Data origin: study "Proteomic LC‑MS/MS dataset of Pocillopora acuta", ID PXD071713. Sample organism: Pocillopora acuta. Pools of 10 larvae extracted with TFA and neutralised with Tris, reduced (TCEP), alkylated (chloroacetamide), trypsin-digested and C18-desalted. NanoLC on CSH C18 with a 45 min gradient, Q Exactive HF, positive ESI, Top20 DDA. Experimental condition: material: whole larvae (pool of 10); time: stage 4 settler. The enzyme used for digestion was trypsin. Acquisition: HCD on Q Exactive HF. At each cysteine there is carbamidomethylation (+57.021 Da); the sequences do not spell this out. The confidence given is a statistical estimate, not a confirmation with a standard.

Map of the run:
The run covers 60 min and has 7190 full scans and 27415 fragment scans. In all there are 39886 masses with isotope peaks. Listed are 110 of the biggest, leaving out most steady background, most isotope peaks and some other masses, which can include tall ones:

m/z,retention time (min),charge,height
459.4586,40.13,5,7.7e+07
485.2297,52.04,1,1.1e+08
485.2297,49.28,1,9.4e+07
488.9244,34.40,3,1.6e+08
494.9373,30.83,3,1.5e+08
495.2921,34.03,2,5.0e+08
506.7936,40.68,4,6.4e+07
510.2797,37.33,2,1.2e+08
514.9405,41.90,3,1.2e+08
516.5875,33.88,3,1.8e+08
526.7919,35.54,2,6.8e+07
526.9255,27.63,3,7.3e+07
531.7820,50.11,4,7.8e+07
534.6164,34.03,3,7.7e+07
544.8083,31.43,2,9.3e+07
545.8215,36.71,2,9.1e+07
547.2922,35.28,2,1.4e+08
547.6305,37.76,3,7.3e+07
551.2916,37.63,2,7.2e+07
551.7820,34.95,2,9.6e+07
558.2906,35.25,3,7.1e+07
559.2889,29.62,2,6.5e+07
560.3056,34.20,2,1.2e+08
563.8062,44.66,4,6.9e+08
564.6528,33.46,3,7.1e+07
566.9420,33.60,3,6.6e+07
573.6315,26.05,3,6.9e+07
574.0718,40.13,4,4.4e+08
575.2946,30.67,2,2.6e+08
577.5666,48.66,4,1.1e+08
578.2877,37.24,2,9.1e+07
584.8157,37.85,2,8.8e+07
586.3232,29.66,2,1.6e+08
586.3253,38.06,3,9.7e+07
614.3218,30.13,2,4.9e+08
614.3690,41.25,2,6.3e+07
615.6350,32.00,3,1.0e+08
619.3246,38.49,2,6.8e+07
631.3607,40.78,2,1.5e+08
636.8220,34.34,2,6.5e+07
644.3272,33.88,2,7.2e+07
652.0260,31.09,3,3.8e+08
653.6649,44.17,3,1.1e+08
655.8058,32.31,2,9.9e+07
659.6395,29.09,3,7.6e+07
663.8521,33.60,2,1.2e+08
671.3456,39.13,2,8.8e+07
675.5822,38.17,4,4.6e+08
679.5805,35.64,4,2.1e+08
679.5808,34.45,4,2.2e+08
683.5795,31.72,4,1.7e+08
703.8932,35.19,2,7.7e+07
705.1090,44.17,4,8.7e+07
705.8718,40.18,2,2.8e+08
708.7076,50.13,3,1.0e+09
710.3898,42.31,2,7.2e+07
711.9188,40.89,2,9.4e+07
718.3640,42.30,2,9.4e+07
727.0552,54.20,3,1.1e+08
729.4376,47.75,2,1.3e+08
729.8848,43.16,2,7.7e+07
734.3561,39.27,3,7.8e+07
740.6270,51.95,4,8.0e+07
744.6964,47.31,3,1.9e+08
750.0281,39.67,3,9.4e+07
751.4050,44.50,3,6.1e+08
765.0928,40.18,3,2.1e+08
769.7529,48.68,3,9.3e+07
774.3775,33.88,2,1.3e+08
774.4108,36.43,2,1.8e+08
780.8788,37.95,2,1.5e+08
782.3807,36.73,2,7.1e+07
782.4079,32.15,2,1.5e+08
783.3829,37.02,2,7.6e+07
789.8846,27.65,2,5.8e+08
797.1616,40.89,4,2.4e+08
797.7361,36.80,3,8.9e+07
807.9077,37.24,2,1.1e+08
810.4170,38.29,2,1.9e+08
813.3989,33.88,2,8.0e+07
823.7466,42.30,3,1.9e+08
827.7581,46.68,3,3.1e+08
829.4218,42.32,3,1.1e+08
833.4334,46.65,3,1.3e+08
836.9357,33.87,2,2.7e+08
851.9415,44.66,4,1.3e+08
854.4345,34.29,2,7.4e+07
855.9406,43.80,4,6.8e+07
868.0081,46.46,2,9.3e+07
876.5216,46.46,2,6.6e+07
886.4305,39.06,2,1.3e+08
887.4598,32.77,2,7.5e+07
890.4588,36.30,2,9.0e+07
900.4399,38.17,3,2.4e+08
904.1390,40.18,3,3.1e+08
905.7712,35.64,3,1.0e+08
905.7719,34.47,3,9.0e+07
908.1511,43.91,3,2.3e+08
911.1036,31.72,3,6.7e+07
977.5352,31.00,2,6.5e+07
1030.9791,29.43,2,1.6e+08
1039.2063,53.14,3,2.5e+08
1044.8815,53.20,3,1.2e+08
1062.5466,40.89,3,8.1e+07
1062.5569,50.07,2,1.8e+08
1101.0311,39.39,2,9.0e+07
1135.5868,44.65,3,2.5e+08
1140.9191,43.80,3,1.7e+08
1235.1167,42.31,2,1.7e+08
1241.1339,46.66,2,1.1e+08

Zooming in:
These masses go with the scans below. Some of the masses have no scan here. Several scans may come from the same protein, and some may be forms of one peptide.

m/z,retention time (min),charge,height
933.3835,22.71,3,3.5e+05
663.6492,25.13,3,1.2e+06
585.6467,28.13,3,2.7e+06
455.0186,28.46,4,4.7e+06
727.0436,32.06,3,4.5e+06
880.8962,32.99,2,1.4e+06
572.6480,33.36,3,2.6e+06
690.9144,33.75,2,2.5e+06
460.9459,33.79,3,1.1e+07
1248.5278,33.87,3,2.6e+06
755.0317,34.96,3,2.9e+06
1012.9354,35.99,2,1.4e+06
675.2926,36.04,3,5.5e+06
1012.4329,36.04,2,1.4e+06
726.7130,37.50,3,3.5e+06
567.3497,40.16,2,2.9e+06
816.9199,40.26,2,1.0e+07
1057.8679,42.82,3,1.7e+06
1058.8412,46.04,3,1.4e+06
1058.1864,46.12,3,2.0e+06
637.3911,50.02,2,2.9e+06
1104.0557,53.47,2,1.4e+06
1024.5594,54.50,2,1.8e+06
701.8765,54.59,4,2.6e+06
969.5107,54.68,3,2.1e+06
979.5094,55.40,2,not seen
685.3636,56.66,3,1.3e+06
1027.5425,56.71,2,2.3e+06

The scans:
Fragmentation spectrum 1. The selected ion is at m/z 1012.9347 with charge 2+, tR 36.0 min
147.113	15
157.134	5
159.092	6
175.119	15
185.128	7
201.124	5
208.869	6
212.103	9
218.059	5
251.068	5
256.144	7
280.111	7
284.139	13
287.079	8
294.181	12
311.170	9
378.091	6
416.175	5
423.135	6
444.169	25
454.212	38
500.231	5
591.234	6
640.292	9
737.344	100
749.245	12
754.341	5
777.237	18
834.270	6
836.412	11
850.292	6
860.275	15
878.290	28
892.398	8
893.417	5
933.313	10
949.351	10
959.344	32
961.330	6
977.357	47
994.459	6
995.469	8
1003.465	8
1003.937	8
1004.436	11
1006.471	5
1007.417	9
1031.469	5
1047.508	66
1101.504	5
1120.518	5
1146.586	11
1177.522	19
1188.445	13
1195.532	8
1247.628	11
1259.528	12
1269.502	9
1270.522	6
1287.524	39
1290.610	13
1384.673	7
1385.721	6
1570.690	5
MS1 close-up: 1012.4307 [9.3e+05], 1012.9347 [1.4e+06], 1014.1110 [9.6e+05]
ID: GCCFDHTVPNVPWCFK via the M+1 peak
Est. probability: 0.99
From: P-type domain-containing protein (pdam_00002998, A0A3M6U7M1, Pocillopora damicornis)
Ion assignments: 147.113 [y1] | 159.092 [immonium W] | 201.124 [int(TV)] | 212.103 [int(PN)] | 218.059 [b2] | 256.144 [int(PW-CO)] | 284.139 [int(PW)] | 294.181 [y2] | 311.170 [int(VPN)] | 378.091 [b3] | 423.135 [int(CFD)] | 444.169 [int(PWC)] | 454.212 [y3] | 591.234 [int(PWCF)] | 640.292 [y4] | 737.344 [y5] | 749.245 [a6] | 777.237 [b6] | 836.412 [y6] | 850.292 [a7] | 860.275 [b7-H2O] | 878.290 [b7] | 959.344 [b8-H2O] | 977.357 [b8] | 1047.508 [y8] | 1146.586 [y9] | 1188.445 [b10] | 1247.628 [y10] | 1259.528 [a11] | 1269.502 [b11-H2O] | 1287.524 [b11] | 1384.673 [y11]

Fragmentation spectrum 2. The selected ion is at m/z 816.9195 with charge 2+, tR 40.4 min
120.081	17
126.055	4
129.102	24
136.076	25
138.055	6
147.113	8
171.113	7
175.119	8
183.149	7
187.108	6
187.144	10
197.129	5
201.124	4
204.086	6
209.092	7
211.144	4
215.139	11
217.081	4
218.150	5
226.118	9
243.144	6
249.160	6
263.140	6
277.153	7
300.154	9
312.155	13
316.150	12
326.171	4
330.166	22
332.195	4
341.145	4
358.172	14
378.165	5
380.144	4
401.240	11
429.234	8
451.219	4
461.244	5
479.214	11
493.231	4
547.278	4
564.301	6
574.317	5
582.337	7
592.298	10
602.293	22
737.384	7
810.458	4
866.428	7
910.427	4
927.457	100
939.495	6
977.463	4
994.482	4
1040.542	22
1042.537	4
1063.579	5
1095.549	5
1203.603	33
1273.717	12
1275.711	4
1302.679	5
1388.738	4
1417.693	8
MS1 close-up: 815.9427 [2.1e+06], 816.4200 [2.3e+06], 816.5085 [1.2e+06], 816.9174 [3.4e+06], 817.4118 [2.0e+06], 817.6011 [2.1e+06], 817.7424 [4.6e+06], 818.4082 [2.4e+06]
ID: no peptide assigned
Some peaks fit a peptide that may have been co-isolated: ITDVYIPLDYYTR (2+, m/z 816.42): 175.119 [y1] | 215.139 [b2] | 330.166 [b3] | 429.234 [b4] | 592.298 [b5] | 602.293 [y4] | 927.457 [y7] | 1040.542 [y8] | 1203.603 [y9] | 1302.679 [y10] | 1417.693 [y11]

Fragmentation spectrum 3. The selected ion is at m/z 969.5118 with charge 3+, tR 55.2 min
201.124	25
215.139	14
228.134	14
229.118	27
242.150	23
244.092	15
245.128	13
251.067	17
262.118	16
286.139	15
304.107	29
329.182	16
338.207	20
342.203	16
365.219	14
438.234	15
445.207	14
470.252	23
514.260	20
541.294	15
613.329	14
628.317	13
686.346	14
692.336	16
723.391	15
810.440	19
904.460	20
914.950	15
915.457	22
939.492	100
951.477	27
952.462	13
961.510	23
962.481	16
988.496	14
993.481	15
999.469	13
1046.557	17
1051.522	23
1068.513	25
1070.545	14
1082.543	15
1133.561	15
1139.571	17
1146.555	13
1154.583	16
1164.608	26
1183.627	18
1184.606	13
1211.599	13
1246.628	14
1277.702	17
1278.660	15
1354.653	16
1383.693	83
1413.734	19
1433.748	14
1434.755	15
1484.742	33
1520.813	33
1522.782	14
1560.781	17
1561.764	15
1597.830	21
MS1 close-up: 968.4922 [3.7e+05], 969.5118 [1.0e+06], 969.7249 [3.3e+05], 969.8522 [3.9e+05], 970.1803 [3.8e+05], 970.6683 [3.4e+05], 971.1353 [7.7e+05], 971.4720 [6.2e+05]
ID: DLLQASSIPLATVITPFAEPGPSEPSLR
Est. probability: 0.90
From: VWFA domain-containing protein (pdam_00022873, A0A3M6UNX9, Pocillopora damicornis)
Ion assignments: 201.124 [a2] | 228.134 [y4-NH3++] | 229.118 [b2] | 342.203 [b3] | 445.207 [int(PFAE)] | 470.252 [b4] | 541.294 [b5] | 810.440 [b8-H2O] | 939.492 [y9] | 1051.522 [y10-NH3] | 1068.513 [y10] | 1139.571 [y11] | 1183.627 [y23++] | 1383.693 [y13] | 1484.742 [y14] | 1597.830 [y15]

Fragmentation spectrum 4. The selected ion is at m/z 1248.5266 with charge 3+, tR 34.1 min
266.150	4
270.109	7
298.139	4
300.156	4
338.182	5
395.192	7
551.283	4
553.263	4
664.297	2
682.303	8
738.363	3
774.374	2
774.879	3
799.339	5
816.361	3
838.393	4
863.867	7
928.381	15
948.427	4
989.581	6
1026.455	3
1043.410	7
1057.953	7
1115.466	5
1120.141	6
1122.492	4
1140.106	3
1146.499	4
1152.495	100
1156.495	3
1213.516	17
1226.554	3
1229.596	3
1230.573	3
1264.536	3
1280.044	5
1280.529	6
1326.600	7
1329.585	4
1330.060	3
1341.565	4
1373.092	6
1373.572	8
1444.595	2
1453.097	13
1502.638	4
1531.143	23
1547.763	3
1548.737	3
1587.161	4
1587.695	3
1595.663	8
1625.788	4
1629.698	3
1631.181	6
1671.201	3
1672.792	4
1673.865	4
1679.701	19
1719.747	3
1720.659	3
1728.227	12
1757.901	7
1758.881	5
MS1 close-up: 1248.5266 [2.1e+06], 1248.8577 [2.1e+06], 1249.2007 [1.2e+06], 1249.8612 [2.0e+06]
ID: GTEPPAEGVCSVEAEDRNDCGWIGIDEATCEYR via the M+1 peak
Est. probability: 0.99
From: P-type domain-containing protein (pdam_00002998, A0A3M6U7M1, Pocillopora damicornis)
Ion assignments: 266.150 [int(PPA)] | 270.109 [b3-H2O] | 298.139 [int(PAE)] | 300.156 [int(VEA)] | 338.182 [y2] | 395.192 [int(EPPA)] | 551.283 [int(PPAEGV)] | 553.263 [b6] | 664.297 [b7-H2O] | 682.303 [b7] | 799.339 [y6] | 838.393 [b9] | 928.381 [y7] | 1043.410 [y8] | 1057.953 [y17++] | 1115.466 [y18++] | 1152.495 [y30+++] | 1156.495 [y9] | 1213.516 [y10] | 1280.044 [y21++] | 1326.600 [y11] | 1341.565 [b25-H2O++] | 1373.092 [y23++] | 1444.595 [y24-NH3++] | 1453.097 [y24++] | 1502.638 [y25++] | 1531.143 [y26++] | 1587.161 [y27-NH3++] | 1595.663 [y27++] | 1629.698 [b30-H2O++] | 1631.181 [y28++] | 1671.201 [y29-NH3++] | 1679.701 [y29++] | 1728.227 [y30++]

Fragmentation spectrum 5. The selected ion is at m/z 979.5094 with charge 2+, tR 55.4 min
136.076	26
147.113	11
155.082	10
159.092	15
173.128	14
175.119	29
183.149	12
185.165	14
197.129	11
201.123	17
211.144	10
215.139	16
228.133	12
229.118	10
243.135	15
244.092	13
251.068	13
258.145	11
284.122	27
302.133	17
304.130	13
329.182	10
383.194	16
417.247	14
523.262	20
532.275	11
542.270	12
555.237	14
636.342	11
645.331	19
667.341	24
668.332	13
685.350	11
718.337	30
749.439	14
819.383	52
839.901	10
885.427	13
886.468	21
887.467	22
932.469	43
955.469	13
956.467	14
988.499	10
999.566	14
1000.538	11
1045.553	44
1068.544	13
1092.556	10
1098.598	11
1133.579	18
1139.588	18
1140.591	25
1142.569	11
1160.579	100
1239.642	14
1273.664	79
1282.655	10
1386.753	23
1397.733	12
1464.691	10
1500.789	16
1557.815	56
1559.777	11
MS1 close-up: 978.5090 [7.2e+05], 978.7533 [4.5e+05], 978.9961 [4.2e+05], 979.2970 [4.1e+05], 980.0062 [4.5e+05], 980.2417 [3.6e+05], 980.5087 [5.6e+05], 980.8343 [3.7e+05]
ID: EATVGNLIDLLTGEDLER
Est. probability: 0.99
From: Death domain-containing protein (pdam_00013766, A0A3M6V3U8, Pocillopora damicornis)
Ion assignments: 173.128 [int(TV-CO)] | 175.119 [y1] | 197.129 [int(LT-H2O)] | 201.123 [int(TV)] | 215.139 [int(LT)] | 228.133 [int(NL)] | 229.118 [int(ID)] | 243.135 [int(LE)] | 258.145 [int(TVG)] | 284.122 [b3-H2O] | 302.133 [b3] | 329.182 [int(ATVG)] | 383.194 [b4-H2O] | 417.247 [y3] | 532.275 [y4] | 555.237 [b6-NH3] | 667.341 [b7-H2O] | 668.332 [b7-NH3] | 685.350 [b7] | 718.337 [y6] | 819.383 [y7] | 932.469 [y8] | 1045.553 [y9] | 1142.569 [y10-H2O] | 1160.579 [y10] | 1273.664 [y11] | 1386.753 [y12] | 1500.789 [y13] | 1557.815 [y14]

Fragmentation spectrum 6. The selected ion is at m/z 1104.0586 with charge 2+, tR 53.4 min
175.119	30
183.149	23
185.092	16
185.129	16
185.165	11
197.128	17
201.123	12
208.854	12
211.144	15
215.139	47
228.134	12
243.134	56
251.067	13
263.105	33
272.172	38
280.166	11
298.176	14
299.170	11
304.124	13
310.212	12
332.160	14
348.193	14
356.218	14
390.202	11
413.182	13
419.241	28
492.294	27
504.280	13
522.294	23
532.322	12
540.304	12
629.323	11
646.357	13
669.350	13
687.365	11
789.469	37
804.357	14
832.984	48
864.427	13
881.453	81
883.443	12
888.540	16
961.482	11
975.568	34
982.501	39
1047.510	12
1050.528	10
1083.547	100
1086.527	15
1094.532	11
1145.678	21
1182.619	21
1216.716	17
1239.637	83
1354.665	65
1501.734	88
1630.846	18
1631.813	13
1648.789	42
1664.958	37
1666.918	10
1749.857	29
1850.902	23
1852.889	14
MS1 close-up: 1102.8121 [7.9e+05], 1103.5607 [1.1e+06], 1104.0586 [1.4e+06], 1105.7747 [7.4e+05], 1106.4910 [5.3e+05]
ID: ELITTFFDGVTTPYEGFLR via the M+1 peak
Est. probability: 0.99
From: Long-chain-fatty-acid--CoA ligase (pdam_00009474, A0A3M6TGB8, Pocillopora damicornis)
Ion assignments: 175.119 [y1] | 201.123 [int(VT)] | 215.139 [a2] | 243.134 [b2] | 263.105 [int(FD)] | 356.218 [b3] | 492.294 [y4] | 540.304 [b5-H2O] | 864.427 [y7-NH3] | 881.453 [y7] | 982.501 [y8] | 1083.547 [y9] | 1182.619 [y10] | 1239.637 [y11] | 1354.665 [y12] | 1501.734 [y13] | 1648.789 [y14] | 1749.857 [y15] | 1850.902 [y16]

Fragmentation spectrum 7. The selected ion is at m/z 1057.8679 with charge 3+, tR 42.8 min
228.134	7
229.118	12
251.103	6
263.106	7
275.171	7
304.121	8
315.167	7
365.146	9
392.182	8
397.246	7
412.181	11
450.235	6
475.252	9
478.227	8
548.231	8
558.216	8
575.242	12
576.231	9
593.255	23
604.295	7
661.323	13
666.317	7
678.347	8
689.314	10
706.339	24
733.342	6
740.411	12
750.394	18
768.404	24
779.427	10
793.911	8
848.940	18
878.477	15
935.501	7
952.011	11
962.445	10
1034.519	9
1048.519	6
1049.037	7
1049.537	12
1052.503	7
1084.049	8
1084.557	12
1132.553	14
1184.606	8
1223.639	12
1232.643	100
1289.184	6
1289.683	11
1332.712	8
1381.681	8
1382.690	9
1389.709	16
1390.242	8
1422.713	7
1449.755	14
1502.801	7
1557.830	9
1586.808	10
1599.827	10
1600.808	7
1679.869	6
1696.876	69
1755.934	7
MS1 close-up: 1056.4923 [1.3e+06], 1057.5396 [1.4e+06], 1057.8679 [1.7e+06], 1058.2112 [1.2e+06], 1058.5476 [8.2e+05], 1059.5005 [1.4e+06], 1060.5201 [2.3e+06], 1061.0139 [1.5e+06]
ID: LDYSNIPTVVFSHPPIGTVGLTQEEAEQK via the M+2 peak
Est. probability: 0.99
From: glutathione-disulfide reductase (pdam_00015501, A0A3M6UPZ4, Pocillopora damicornis)
Ion assignments: 228.134 [int(NI)] | 229.118 [b2] | 251.103 [int(YS)] | 275.171 [y2] | 315.167 [int(SNI)] | 365.146 [int(YSN)] | 392.182 [b3] | 397.246 [int(PTVV)] | 475.252 [y4] | 478.227 [int(YSNI)] | 575.242 [b5-H2O] | 576.231 [b5-NH3] | 593.255 [b5] | 604.295 [y5] | 678.347 [a6] | 689.314 [b6-NH3] | 706.339 [b6] | 733.342 [y6] | 848.940 [y16++] | 962.445 [y8] | 1034.519 [y19++] | 1084.049 [y20++] | 1084.557 [b10-H2O] | 1132.553 [y10] | 1223.639 [y23-H2O++] | 1232.643 [y23++] | 1289.184 [y24++] | 1289.683 [y24++ 13C] | 1599.827 [y15] | 1679.869 [y16-NH3] | 1696.876 [y16]

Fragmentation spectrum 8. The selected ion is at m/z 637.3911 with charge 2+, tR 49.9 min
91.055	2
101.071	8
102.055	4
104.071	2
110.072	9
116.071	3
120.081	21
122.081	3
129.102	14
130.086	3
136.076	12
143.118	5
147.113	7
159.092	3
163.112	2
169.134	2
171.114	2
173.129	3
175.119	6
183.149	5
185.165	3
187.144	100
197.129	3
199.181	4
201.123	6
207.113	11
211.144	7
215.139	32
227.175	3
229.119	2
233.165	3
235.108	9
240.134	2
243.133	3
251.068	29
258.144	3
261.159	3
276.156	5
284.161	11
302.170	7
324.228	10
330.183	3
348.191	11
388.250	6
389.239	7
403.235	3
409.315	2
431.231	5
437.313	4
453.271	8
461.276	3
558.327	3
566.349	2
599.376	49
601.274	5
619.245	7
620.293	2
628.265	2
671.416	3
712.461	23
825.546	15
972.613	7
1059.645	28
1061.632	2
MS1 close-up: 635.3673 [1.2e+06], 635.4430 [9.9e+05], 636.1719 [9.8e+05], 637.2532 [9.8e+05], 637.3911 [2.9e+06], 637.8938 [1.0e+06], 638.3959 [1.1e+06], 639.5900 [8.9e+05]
ID: TLSFILPLIEK
Est. probability: 0.99
From: RNA helicase (pdam_00002942, A0A3M6U918, Pocillopora damicornis)
Ion assignments: 102.055 [immonium E] | 120.081 [immonium F] | 129.102 [y1-H2O] | 130.086 [y1-NH3] | 147.113 [y1] | 173.129 [int(LS-CO)] | 183.149 [int(LP-CO)] | 187.144 [a2] | 197.129 [b2-H2O] | 199.181 [int(IL-CO)] | 201.123 [int(LS)] | 207.113 [int(SF-CO)] | 211.144 [int(LP)] | 215.139 [b2] | 227.175 [int(IL)] | 233.165 [int(FI-CO)] | 235.108 [int(SF)] | 243.133 [int(IE)] | 258.144 [y2-H2O] | 261.159 [int(FI)] | 276.156 [y2] | 284.161 [b3-H2O] | 302.170 [b3] | 324.228 [int(ILP)] | 330.183 [int(LSF-H2O)] | 348.191 [int(LSF)] | 389.239 [y3] | 431.231 [b4-H2O] | 437.313 [int(ILPL)] | 453.271 [int(PLIE)] | 461.276 [int(LSFI)] | 599.376 [y5] | 712.461 [y6] | 825.546 [y7] | 972.613 [y8] | 1059.645 [y9]

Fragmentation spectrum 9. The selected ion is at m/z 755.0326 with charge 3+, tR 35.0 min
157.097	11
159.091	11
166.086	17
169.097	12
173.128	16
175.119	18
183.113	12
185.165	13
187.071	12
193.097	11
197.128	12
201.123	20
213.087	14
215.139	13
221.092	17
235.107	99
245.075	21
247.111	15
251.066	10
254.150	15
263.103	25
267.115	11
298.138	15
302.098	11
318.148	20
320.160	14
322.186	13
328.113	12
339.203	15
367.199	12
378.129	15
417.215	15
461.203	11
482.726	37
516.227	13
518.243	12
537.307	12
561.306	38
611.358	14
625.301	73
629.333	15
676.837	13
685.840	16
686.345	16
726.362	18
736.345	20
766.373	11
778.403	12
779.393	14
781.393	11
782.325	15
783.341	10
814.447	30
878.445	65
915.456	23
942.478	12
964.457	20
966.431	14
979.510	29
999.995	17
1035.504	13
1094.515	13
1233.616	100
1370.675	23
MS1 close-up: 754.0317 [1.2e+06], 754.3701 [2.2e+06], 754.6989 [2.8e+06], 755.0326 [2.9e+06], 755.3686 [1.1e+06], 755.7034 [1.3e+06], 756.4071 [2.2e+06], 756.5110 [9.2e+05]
ID: DFDETVAIHPTASEELVTMR via the M+2 peak
Est. probability: 0.80
From: glutathione-disulfide reductase (pdam_00015501, A0A3M6UPZ4, Pocillopora damicornis), if the peptide is right
Ion assignments: 175.119 [y1] | 235.107 [a2] | 263.103 [b2] | 322.186 [int(AIH)] | 378.129 [b3] | 676.837 [y12-H2O++] | 685.840 [y12++] | 686.345 [y12++ 13C] | 942.478 [y17++] | 999.995 [y18++] | 1233.616 [y11] | 1370.675 [y12]

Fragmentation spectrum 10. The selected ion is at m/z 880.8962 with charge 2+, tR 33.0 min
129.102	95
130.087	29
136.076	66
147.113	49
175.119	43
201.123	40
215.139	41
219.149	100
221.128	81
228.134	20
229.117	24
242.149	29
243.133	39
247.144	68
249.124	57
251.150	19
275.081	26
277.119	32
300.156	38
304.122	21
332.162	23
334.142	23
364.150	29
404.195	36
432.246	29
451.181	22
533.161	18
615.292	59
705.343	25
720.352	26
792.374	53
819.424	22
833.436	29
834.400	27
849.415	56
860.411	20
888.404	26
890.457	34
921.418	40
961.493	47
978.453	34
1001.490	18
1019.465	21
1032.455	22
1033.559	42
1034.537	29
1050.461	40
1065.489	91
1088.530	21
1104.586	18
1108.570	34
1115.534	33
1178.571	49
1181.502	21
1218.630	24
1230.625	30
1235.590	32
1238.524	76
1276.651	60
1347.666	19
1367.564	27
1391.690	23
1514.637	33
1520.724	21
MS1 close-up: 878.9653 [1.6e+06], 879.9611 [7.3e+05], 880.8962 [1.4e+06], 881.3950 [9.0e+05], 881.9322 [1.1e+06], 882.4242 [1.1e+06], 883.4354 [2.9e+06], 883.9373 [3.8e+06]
ID: TFDSMLSEGATNEMVK via the M+1 peak
Est. probability: 0.99
From: glutathione-disulfide reductase (pdam_00015501, A0A3M6UPZ4, Pocillopora damicornis)
Ion assignments: 129.102 [y1-H2O] | 130.087 [y1-NH3] | 147.113 [y1] | 221.128 [a2] | 249.124 [b2] | 332.162 [int(SML)] | 364.150 [b3] | 451.181 [b4] | 849.415 [y8] | 978.453 [y9] | 1065.489 [y10] | 1178.571 [y11]

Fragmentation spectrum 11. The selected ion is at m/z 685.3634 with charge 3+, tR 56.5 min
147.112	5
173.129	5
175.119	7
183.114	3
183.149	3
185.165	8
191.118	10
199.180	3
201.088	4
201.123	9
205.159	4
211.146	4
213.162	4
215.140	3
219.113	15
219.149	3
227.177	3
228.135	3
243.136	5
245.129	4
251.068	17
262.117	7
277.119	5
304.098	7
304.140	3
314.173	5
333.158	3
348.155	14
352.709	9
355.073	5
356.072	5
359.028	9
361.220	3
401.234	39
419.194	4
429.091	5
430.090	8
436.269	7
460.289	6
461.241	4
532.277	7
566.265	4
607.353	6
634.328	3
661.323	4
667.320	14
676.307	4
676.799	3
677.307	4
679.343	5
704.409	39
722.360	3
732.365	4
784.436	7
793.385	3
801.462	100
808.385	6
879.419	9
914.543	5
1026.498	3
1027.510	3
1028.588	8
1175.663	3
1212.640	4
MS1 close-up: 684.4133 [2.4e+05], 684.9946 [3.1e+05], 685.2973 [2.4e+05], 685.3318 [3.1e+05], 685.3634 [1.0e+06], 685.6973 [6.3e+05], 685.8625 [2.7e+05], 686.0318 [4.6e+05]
ID: FAELAFEAFNLPPFVSVR
Est. probability: 0.99
From: Phosphoglucomutase-2 (pdam_00005487, A0A3M6TAG9, Pocillopora damicornis)
Ion assignments: 175.119 [y1] | 183.149 [int(LP-CO)] | 191.118 [a2] | 201.088 [int(AE)] | 211.146 [int(LP)] | 215.140 [int(EL-CO)] | 219.113 [b2] | 228.135 [int(NL)] | 243.136 [int(EL)] | 245.129 [int(PF)] | 262.117 [int(FN)] | 277.119 [int(FE)] | 314.173 [int(AEL)] | 333.158 [int(AFN)] | 348.155 [b3] | 352.709 [y6++] | 361.220 [y3] | 401.234 [y7++] | 419.194 [int(AFEA)] | 460.289 [y4] | 461.241 [b4] | 532.277 [b5] | 607.353 [y5] | 679.343 [b6] | 704.409 [y6] | 784.436 [y7-NH3] | 801.462 [y7] | 808.385 [b7] | 879.419 [b8] | 914.543 [y8] | 1026.498 [b9] | 1027.510 [b9 13C] | 1028.588 [y9] | 1175.663 [y10]

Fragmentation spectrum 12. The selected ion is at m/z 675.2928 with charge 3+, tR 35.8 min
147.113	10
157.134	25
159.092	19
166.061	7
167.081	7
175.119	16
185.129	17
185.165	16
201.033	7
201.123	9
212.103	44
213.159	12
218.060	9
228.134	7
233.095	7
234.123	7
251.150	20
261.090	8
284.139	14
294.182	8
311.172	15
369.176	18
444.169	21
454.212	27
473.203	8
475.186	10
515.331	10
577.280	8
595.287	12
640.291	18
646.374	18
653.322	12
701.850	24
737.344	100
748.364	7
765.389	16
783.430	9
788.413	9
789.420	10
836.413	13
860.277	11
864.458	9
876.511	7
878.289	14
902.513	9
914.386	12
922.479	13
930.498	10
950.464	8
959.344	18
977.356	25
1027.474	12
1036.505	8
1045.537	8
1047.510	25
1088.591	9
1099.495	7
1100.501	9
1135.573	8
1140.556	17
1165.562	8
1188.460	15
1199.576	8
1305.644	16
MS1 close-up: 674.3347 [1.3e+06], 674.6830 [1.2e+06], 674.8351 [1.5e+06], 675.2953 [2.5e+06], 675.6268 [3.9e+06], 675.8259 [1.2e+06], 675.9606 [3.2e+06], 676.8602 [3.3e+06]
ID: GCCFDHTVPNVPWCFK
Est. probability: 0.99
From: P-type domain-containing protein (pdam_00002998, A0A3M6U7M1, Pocillopora damicornis)
Ion assignments: 147.113 [y1] | 159.092 [immonium W] | 218.060 [b2] | 294.182 [y2] | 311.172 [int(VPN)] | 369.176 [y5++] | 444.169 [int(PWC)] | 454.212 [y3] | 640.291 [y4] | 737.344 [y5] | 836.413 [y6] | 860.277 [b7-H2O] | 878.289 [b7] | 950.464 [y7] | 959.344 [b8-H2O] | 977.356 [b8] | 1047.510 [y8] | 1188.460 [b10]

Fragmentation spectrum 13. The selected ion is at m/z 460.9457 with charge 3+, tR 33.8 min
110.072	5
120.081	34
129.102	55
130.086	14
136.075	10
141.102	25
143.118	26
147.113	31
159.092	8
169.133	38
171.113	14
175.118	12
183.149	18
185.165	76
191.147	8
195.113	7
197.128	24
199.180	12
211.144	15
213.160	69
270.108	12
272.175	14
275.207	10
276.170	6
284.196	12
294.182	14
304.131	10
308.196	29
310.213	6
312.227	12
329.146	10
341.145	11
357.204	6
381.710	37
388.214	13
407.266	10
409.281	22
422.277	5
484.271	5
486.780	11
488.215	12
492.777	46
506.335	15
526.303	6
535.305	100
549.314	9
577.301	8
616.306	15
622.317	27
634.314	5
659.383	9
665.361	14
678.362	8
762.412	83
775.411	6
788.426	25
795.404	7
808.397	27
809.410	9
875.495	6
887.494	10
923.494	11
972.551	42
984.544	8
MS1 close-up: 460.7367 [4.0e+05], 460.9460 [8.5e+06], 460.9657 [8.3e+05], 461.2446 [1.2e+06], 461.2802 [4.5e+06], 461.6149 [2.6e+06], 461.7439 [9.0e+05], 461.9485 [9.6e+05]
ID: IVVPPLPGDAFKK
Est. probability: 0.99
From: Sorting nexin-3 (pdam_00002068, A0A3M6TXB3, Pocillopora damicornis)
Ion assignments: 120.081 [immonium F] | 129.102 [y1-H2O] | 130.086 [y1-NH3] | 147.113 [y1] | 169.133 [int(VP-CO)] | 183.149 [int(PL-CO)] | 185.165 [a2] | 195.113 [int(PP)] | 197.128 [int(VP)] | 211.144 [int(PL)] | 213.160 [b2] | 270.108 [int(PGD)] | 275.207 [y2] | 276.170 [int(FK)] | 294.182 [int(VPP)] | 308.196 [int(PPL)] | 312.227 [b3] | 341.145 [int(PGDA)] | 357.204 [y10+++] | 381.710 [y7++] | 407.266 [int(VPPL)] | 409.281 [b4] | 422.277 [y3] | 486.780 [y9++] | 488.215 [int(PGDAF)] | 506.335 [b5] | 526.303 [y10-H2O++] | 535.305 [y10++] | 577.301 [int(PPLPGD)] | 616.306 [int(PGDAFK)] | 665.361 [y6] | 762.412 [y7] | 875.495 [y8] | 972.551 [y9]

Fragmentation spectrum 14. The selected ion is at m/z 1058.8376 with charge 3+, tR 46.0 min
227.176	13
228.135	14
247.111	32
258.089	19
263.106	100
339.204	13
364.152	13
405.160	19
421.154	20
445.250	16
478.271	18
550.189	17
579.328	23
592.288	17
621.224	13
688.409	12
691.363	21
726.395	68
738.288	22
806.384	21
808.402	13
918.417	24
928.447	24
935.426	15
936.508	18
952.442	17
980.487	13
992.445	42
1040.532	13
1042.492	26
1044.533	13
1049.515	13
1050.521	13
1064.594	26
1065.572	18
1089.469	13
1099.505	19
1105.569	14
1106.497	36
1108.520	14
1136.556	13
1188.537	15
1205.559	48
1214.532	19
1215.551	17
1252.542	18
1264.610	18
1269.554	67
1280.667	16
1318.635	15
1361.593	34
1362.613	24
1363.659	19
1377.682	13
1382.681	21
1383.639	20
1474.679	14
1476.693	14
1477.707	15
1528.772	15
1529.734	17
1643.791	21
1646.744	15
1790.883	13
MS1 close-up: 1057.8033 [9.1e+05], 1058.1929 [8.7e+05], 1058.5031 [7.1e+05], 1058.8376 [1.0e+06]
ID: NITHLFPIQSETFDFIYNGEDVM[Oxidation]AQAR via the M+2 peak
Est. probability: 0.99
From: RNA helicase (pdam_00002942, A0A3M6U918, Pocillopora damicornis)
Ion assignments: 228.135 [b2] | 339.204 [int(PIQ)] | 364.152 [int(TFD)] | 445.250 [y4] | 579.328 [b5] | 592.288 [y5] | 691.363 [y6] | 726.395 [b6] | 806.384 [y7] | 928.447 [y9-CH4SO] | 935.426 [y8] | 992.445 [y9] | 1042.492 [y10-CH4SO] | 1064.594 [b9] | 1089.469 [y10-NH3] | 1106.497 [y10] | 1205.559 [y11-CH4SO] | 1215.551 [y21-NH3++] | 1252.542 [y11-NH3] | 1269.554 [y11] | 1280.667 [b11] | 1318.635 [y12-CH4SO] | 1528.772 [b13] | 1643.791 [b14] | 1790.883 [b15]

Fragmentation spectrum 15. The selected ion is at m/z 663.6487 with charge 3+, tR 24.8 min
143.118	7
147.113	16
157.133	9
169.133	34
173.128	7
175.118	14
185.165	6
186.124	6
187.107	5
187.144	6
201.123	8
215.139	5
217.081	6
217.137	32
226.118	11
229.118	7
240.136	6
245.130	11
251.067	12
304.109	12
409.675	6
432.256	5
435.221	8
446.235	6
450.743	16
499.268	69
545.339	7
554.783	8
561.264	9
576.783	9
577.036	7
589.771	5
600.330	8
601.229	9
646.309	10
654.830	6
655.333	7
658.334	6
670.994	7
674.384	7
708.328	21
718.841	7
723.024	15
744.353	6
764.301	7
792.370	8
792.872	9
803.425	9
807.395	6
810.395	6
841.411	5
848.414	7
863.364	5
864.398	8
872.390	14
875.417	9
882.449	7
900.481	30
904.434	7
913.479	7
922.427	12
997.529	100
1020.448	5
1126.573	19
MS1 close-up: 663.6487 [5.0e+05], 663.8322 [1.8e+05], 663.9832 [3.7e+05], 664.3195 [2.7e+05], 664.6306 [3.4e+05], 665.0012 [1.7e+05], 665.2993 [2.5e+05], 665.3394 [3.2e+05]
ID: LMEEM[Oxidation]NVEPPEELREK
Est. probability: 0.95
Competing matches: LM[Oxidation]EEMNVEPPEELREK (0.05)
From: Uncharacterized protein (pdam_00009557, A0A3M6UQ92, Pocillopora damicornis)
Ion assignments for the leading candidate: 147.113 [y1] | 201.123 [int(VE-CO)] | 217.137 [a2] | 229.118 [int(VE)] | 245.130 [b2] | 432.256 [y3] | 450.743 [y7++] | 499.268 [y8++] | 545.339 [y4] | 554.783 [y9-H2O++] | 674.384 [y5] | 764.301 [b6] | 803.425 [y6] | 863.364 [b7] | 864.398 [y14-NH3++] | 900.481 [y7] | 997.529 [y8] | 1126.573 [y9]

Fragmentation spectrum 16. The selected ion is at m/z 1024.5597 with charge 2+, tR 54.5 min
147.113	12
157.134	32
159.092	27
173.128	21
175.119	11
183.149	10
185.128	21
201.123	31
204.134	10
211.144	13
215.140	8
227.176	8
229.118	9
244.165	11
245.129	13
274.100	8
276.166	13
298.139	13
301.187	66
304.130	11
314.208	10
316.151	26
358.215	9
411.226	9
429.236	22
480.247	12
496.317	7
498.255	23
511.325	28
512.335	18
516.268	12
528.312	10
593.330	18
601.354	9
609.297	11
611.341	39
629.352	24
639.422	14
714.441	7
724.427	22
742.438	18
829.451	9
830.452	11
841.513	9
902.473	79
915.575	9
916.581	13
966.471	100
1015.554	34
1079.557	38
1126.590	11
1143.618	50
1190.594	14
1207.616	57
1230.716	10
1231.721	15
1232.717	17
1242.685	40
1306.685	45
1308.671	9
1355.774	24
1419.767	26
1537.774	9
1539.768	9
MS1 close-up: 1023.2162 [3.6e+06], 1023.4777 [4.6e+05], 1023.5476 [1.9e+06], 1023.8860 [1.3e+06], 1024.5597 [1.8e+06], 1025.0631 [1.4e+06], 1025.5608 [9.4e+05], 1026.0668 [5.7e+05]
ID: TVIDSLLVQIPLM[Oxidation]FGETR
Est. probability: 0.99
From: VWFA domain-containing protein (pdam_00022873, A0A3M6UNX9, Pocillopora damicornis)
Ion assignments: 173.128 [a2] | 175.119 [y1] | 183.149 [int(IP-CO)] | 201.123 [b2] | 211.144 [int(IP)] | 227.176 [int(LL)] | 229.118 [int(ID)] | 276.166 [y2] | 298.139 [int(IDS-H2O)] | 314.208 [b3] | 316.151 [int(IDS)] | 411.226 [b4-H2O] | 429.236 [b4] | 498.255 [b5-H2O] | 516.268 [b5] | 601.354 [a6] | 609.297 [y5] | 611.341 [b6-H2O] | 629.352 [b6] | 714.441 [a7] | 724.427 [b7-H2O] | 742.438 [b7] | 841.513 [b8] | 902.473 [y8-CH4SO] | 966.471 [y8] | 1015.554 [p-H2O++] | 1079.557 [y9] | 1143.618 [y10-CH4SO] | 1190.594 [y10-NH3] | 1207.616 [y10] | 1242.685 [y11-CH4SO] | 1306.685 [y11] | 1355.774 [y12-CH4SO] | 1419.767 [y12]

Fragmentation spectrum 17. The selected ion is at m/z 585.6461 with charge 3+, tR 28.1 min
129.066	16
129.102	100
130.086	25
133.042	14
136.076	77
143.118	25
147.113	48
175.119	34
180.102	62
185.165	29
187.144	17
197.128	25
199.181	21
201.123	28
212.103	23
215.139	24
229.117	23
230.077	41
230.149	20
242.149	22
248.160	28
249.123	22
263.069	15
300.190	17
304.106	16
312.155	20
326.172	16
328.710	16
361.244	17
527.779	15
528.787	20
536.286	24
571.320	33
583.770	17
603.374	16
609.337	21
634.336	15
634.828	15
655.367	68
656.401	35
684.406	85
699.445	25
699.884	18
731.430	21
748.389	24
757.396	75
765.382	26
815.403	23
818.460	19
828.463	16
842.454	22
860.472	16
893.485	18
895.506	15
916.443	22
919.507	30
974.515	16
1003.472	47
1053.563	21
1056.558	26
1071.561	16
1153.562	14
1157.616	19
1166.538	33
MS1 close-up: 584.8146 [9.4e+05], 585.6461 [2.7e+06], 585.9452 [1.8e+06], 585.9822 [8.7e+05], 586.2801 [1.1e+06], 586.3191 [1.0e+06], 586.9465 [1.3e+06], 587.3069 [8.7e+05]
ID: AGIDLQTHTSIQEITK
Est. probability: 0.99
From: glutathione-disulfide reductase (pdam_00015501, A0A3M6UPZ4, Pocillopora damicornis)
Ion assignments: 129.066 [b2] | 129.102 [y1-H2O] | 130.086 [y1-NH3] | 147.113 [y1] | 230.149 [y2-H2O] | 242.149 [b3] | 248.160 [y2] | 361.244 [y3] | 528.787 [y9++] | 634.336 [y11-H2O++] | 634.828 [y11-NH3++] | 699.884 [y12++] | 731.430 [y6] | 748.389 [y13-H2O++] | 757.396 [y13++] | 818.460 [y7] | 842.454 [y15++] | 919.507 [y8] | 1056.558 [y9] | 1157.616 [y10]
Likely co-fragmented peptide: LM[Oxidation]DTLYSTCPHFVR (3+, m/z 585.94): 175.119 [y1] | 655.367 [y5] | 916.443 [y7] | 1003.472 [y8] | 1166.538 [y9]

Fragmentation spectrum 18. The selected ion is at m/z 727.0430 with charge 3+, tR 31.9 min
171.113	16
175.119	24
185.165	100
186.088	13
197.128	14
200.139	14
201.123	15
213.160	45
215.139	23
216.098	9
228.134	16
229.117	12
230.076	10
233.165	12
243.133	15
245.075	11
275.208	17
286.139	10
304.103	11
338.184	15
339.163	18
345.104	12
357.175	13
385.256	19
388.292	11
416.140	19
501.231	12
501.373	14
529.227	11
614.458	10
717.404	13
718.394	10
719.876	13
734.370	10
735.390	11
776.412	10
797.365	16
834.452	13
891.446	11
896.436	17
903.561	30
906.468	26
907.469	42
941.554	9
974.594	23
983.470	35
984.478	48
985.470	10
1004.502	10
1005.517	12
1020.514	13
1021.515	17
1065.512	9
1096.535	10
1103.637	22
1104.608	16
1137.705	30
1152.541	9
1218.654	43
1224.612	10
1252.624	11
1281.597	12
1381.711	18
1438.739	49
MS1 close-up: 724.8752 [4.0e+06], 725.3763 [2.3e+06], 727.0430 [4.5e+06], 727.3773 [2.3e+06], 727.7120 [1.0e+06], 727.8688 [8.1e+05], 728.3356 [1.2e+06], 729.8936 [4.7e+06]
ID: IVANDDLGYDEASSDLLLKK
Est. probability: 0.75
Ion assignments: 185.165 [a2] | 213.160 [b2] | 275.208 [y2] | 286.139 [int(DLG)] | 345.104 [int(NDD)] | 388.292 [y3] | 416.140 [int(ANDD)] | 501.373 [y4] | 614.458 [y5] | 719.876 [y13++] | 776.412 [y14++] | 891.446 [y16++] | 903.561 [y8] | 974.594 [y9] | 1103.637 [y10] | 1218.654 [y11] | 1381.711 [y12] | 1438.739 [y13]

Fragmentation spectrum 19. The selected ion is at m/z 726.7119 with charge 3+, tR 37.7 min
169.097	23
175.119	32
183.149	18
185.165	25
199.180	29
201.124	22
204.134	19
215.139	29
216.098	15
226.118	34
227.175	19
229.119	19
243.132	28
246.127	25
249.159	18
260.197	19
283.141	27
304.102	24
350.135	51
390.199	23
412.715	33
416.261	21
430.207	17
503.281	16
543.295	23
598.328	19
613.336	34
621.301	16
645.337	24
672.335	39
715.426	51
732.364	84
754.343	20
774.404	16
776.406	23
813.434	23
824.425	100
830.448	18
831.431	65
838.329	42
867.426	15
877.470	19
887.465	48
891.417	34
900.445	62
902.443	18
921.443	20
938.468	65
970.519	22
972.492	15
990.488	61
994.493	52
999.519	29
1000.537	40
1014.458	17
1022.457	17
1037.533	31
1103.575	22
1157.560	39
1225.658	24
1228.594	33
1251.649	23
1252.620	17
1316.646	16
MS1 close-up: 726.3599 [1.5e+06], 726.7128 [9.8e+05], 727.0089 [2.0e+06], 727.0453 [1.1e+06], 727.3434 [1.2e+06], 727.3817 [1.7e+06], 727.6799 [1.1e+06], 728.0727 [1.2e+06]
ID: AAPANFLEIDVVNPETHGVGK
Est. probability: 0.90
From: Sorting nexin-3 (pdam_00002068, A0A3M6TXB3, Pocillopora damicornis)
Ion assignments: 204.134 [y2] | 412.715 [y8++] | 598.328 [y6] | 824.425 [y8] | 877.470 [y16++] | 921.443 [y9-NH3] | 938.468 [y9] | 1037.533 [y10] | 1251.649 [y12]

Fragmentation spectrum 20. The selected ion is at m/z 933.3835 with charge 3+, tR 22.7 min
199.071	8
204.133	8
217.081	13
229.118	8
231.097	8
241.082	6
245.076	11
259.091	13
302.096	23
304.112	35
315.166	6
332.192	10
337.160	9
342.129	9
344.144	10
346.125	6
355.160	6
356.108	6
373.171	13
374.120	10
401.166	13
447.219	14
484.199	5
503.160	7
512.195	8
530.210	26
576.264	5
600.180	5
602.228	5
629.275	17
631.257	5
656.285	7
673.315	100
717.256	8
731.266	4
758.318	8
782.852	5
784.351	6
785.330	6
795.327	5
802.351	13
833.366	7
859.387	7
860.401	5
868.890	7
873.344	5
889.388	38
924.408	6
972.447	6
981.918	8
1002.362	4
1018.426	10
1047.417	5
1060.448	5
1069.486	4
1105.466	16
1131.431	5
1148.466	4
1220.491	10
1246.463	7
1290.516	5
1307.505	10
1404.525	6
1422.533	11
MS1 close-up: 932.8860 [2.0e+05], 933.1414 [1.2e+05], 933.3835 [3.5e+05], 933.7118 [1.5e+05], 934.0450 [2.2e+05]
ID: unidentified

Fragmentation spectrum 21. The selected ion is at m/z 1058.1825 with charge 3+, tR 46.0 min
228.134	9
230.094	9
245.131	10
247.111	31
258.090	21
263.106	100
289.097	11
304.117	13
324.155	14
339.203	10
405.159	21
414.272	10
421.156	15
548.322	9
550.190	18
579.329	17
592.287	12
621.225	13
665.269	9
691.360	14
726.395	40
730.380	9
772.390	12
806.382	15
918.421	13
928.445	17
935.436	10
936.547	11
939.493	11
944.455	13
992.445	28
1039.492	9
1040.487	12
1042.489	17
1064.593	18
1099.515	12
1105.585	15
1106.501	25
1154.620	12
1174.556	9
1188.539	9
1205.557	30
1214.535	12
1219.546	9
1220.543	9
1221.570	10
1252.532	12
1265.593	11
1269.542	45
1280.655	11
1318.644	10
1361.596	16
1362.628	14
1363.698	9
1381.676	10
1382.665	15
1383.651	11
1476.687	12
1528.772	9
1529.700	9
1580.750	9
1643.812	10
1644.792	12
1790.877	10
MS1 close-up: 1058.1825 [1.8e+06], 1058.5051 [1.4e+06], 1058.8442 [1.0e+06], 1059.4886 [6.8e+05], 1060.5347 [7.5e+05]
ID: NITHLFPIQSETFDFIYNGEDVM[Oxidation]AQAR
Est. probability: 0.90
From: RNA helicase (pdam_00002942, A0A3M6U918, Pocillopora damicornis)
Ion assignments: 228.134 [b2] | 339.203 [int(PIQ)] | 579.329 [b5] | 592.287 [y5] | 691.360 [y6] | 726.395 [b6] | 806.382 [y7] | 928.445 [y9-CH4SO] | 935.436 [y8] | 936.547 [b8] | 992.445 [y9] | 1042.489 [y10-CH4SO] | 1064.593 [b9] | 1106.501 [y10] | 1205.557 [y11-CH4SO] | 1252.532 [y11-NH3] | 1269.542 [y11] | 1280.655 [b11] | 1318.644 [y12-CH4SO] | 1363.698 [b12-H2O] | 1528.772 [b13] | 1529.700 [y13] | 1643.812 [b14] | 1790.877 [b15]

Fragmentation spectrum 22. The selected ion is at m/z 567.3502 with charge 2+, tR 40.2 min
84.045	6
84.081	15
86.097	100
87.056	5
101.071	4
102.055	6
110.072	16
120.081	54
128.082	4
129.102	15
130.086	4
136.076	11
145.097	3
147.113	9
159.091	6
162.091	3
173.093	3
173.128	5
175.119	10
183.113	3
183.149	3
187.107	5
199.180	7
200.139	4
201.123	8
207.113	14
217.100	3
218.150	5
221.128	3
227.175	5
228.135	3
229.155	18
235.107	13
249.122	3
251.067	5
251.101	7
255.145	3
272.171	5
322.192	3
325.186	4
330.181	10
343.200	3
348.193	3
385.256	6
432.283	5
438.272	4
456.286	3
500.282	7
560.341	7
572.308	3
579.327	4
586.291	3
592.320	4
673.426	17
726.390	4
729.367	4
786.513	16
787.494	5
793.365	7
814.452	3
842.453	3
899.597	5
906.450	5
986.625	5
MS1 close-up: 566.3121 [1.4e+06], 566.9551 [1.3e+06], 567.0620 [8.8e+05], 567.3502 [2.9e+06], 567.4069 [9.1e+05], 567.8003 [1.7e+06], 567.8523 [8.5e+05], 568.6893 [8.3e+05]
ID: FSILLQTIAK
Est. probability: 0.99
From: Beta-galactosidase (pdam_00007232, A0A3M6US88, Pocillopora damicornis)
Ion assignments: 84.045 [immonium Q-NH3] | 84.081 [immonium K-NH3] | 86.097 [immonium L/I] | 101.071 [immonium Q] | 120.081 [immonium F] | 129.102 [y1-H2O] | 130.086 [y1-NH3] | 147.113 [y1] | 199.180 [int(IL-CO)] | 200.139 [y2-H2O] | 201.123 [y2-NH3] | 207.113 [a2] | 217.100 [b2-H2O] | 218.150 [y2] | 227.175 [int(IL)] | 235.107 [b2] | 325.186 [int(LQT-H2O)] | 330.181 [b3-H2O] | 343.200 [int(LQT)] | 348.193 [b3] | 432.283 [y4] | 456.286 [int(LLQT)] | 560.341 [y5] | 673.426 [y6] | 786.513 [y7] | 899.597 [y8] | 986.625 [y9]

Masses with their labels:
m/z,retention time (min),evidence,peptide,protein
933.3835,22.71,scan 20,no label,-
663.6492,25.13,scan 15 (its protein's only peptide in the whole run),LMEEM[Oxidation]NVEPPEELREK (site uncertain),Uncharacterized protein (A0A3M6UQ92) (rests on one peptide)
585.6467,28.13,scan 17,AGIDLQTHTSIQEITK,glutathione-disulfide reductase (A0A3M6UPZ4)
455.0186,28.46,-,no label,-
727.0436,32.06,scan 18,IVANDDLGYDEASSDLLLKK (uncertain),-
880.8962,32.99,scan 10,TFDSMLSEGATNEMVK via the M+1 peak,glutathione-disulfide reductase (A0A3M6UPZ4)
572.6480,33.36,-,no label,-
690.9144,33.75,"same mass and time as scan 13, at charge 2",IVVPPLPGDAFKK,Sorting nexin-3 (A0A3M6TXB3)
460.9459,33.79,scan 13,IVVPPLPGDAFKK,Sorting nexin-3 (A0A3M6TXB3)
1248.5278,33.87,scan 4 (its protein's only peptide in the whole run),GTEPPAEGVCSVEAEDRNDCGWIGIDEATCEYR via the M+1 peak,P-type domain-containing protein (A0A3M6U7M1) (rests on one peptide)
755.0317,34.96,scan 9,DFDETVAIHPTASEELVTMR via the M+2 peak (uncertain),"glutathione-disulfide reductase (A0A3M6UPZ4), if the peptide is right"
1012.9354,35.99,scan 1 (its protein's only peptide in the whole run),GCCFDHTVPNVPWCFK via the M+1 peak,P-type domain-containing protein (A0A3M6U7M1) (rests on one peptide)
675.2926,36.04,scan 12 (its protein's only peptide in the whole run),GCCFDHTVPNVPWCFK,P-type domain-containing protein (A0A3M6U7M1) (rests on one peptide)
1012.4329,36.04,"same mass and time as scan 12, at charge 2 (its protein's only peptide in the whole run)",GCCFDHTVPNVPWCFK,P-type domain-containing protein (A0A3M6U7M1) (rests on one peptide)
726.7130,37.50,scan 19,AAPANFLEIDVVNPETHGVGK,Sorting nexin-3 (A0A3M6TXB3)
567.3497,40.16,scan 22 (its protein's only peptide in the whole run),FSILLQTIAK,Beta-galactosidase (A0A3M6US88) (rests on one peptide)
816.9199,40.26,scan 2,no label,-
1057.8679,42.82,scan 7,LDYSNIPTVVFSHPPIGTVGLTQEEAEQK via the M+2 peak,glutathione-disulfide reductase (A0A3M6UPZ4)
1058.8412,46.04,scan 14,NITHLFPIQSETFDFIYNGEDVM[Oxidation]AQAR via the M+2 peak,RNA helicase (A0A3M6U918)
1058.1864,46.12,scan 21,NITHLFPIQSETFDFIYNGEDVM[Oxidation]AQAR,RNA helicase (A0A3M6U918)
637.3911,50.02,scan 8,TLSFILPLIEK,RNA helicase (A0A3M6U918)
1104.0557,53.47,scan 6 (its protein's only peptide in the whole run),ELITTFFDGVTTPYEGFLR via the M+1 peak,Long-chain-fatty-acid--CoA ligase (A0A3M6TGB8) (rests on one peptide)
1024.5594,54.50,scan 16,TVIDSLLVQIPLM[Oxidation]FGETR,VWFA domain-containing protein (A0A3M6UNX9)
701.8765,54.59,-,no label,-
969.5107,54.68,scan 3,DLLQASSIPLATVITPFAEPGPSEPSLR,VWFA domain-containing protein (A0A3M6UNX9)
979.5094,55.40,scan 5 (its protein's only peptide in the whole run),EATVGNLIDLLTGEDLER,Death domain-containing protein (A0A3M6V3U8) (rests on one peptide)
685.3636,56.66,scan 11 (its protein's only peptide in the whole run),FAELAFEAFNLPPFVSVR,Phosphoglucomutase-2 (A0A3M6TAG9) (rests on one peptide)
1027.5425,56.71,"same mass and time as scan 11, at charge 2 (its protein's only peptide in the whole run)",FAELAFEAFNLPPFVSVR,Phosphoglucomutase-2 (A0A3M6TAG9) (rests on one peptide)

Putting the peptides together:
- Scans 1, 4 and 12: 2 peptides of P-type domain-containing protein (pdam_00002998, A0A3M6U7M1, Pocillopora damicornis). These scans cover residues 163-211 of its 403 residues.
- Scans 3 and 16: 2 peptides of VWFA domain-containing protein (pdam_00022873, A0A3M6UNX9, Pocillopora damicornis). These scans cover residues 523-550 and 733-750 of its 1233 residues.
- Scans 7, 10 and 17: 3 peptides of glutathione-disulfide reductase (pdam_00015501, A0A3M6UPZ4, Pocillopora damicornis). These scans cover residues 325-356 and 460-488 of its 576 residues. Scan 9 may belong here too.
- Scans 8, 14 and 21: 2 peptides of RNA helicase (pdam_00002942, A0A3M6U918, Pocillopora damicornis). These scans cover residues 86-112 and 118-128 of its 490 residues.
- Scans 13 and 19: 2 peptides of Sorting nexin-3 (pdam_00002068, A0A3M6TXB3, Pocillopora damicornis). These scans cover residues 28-48 and 92-104 of its 167 residues.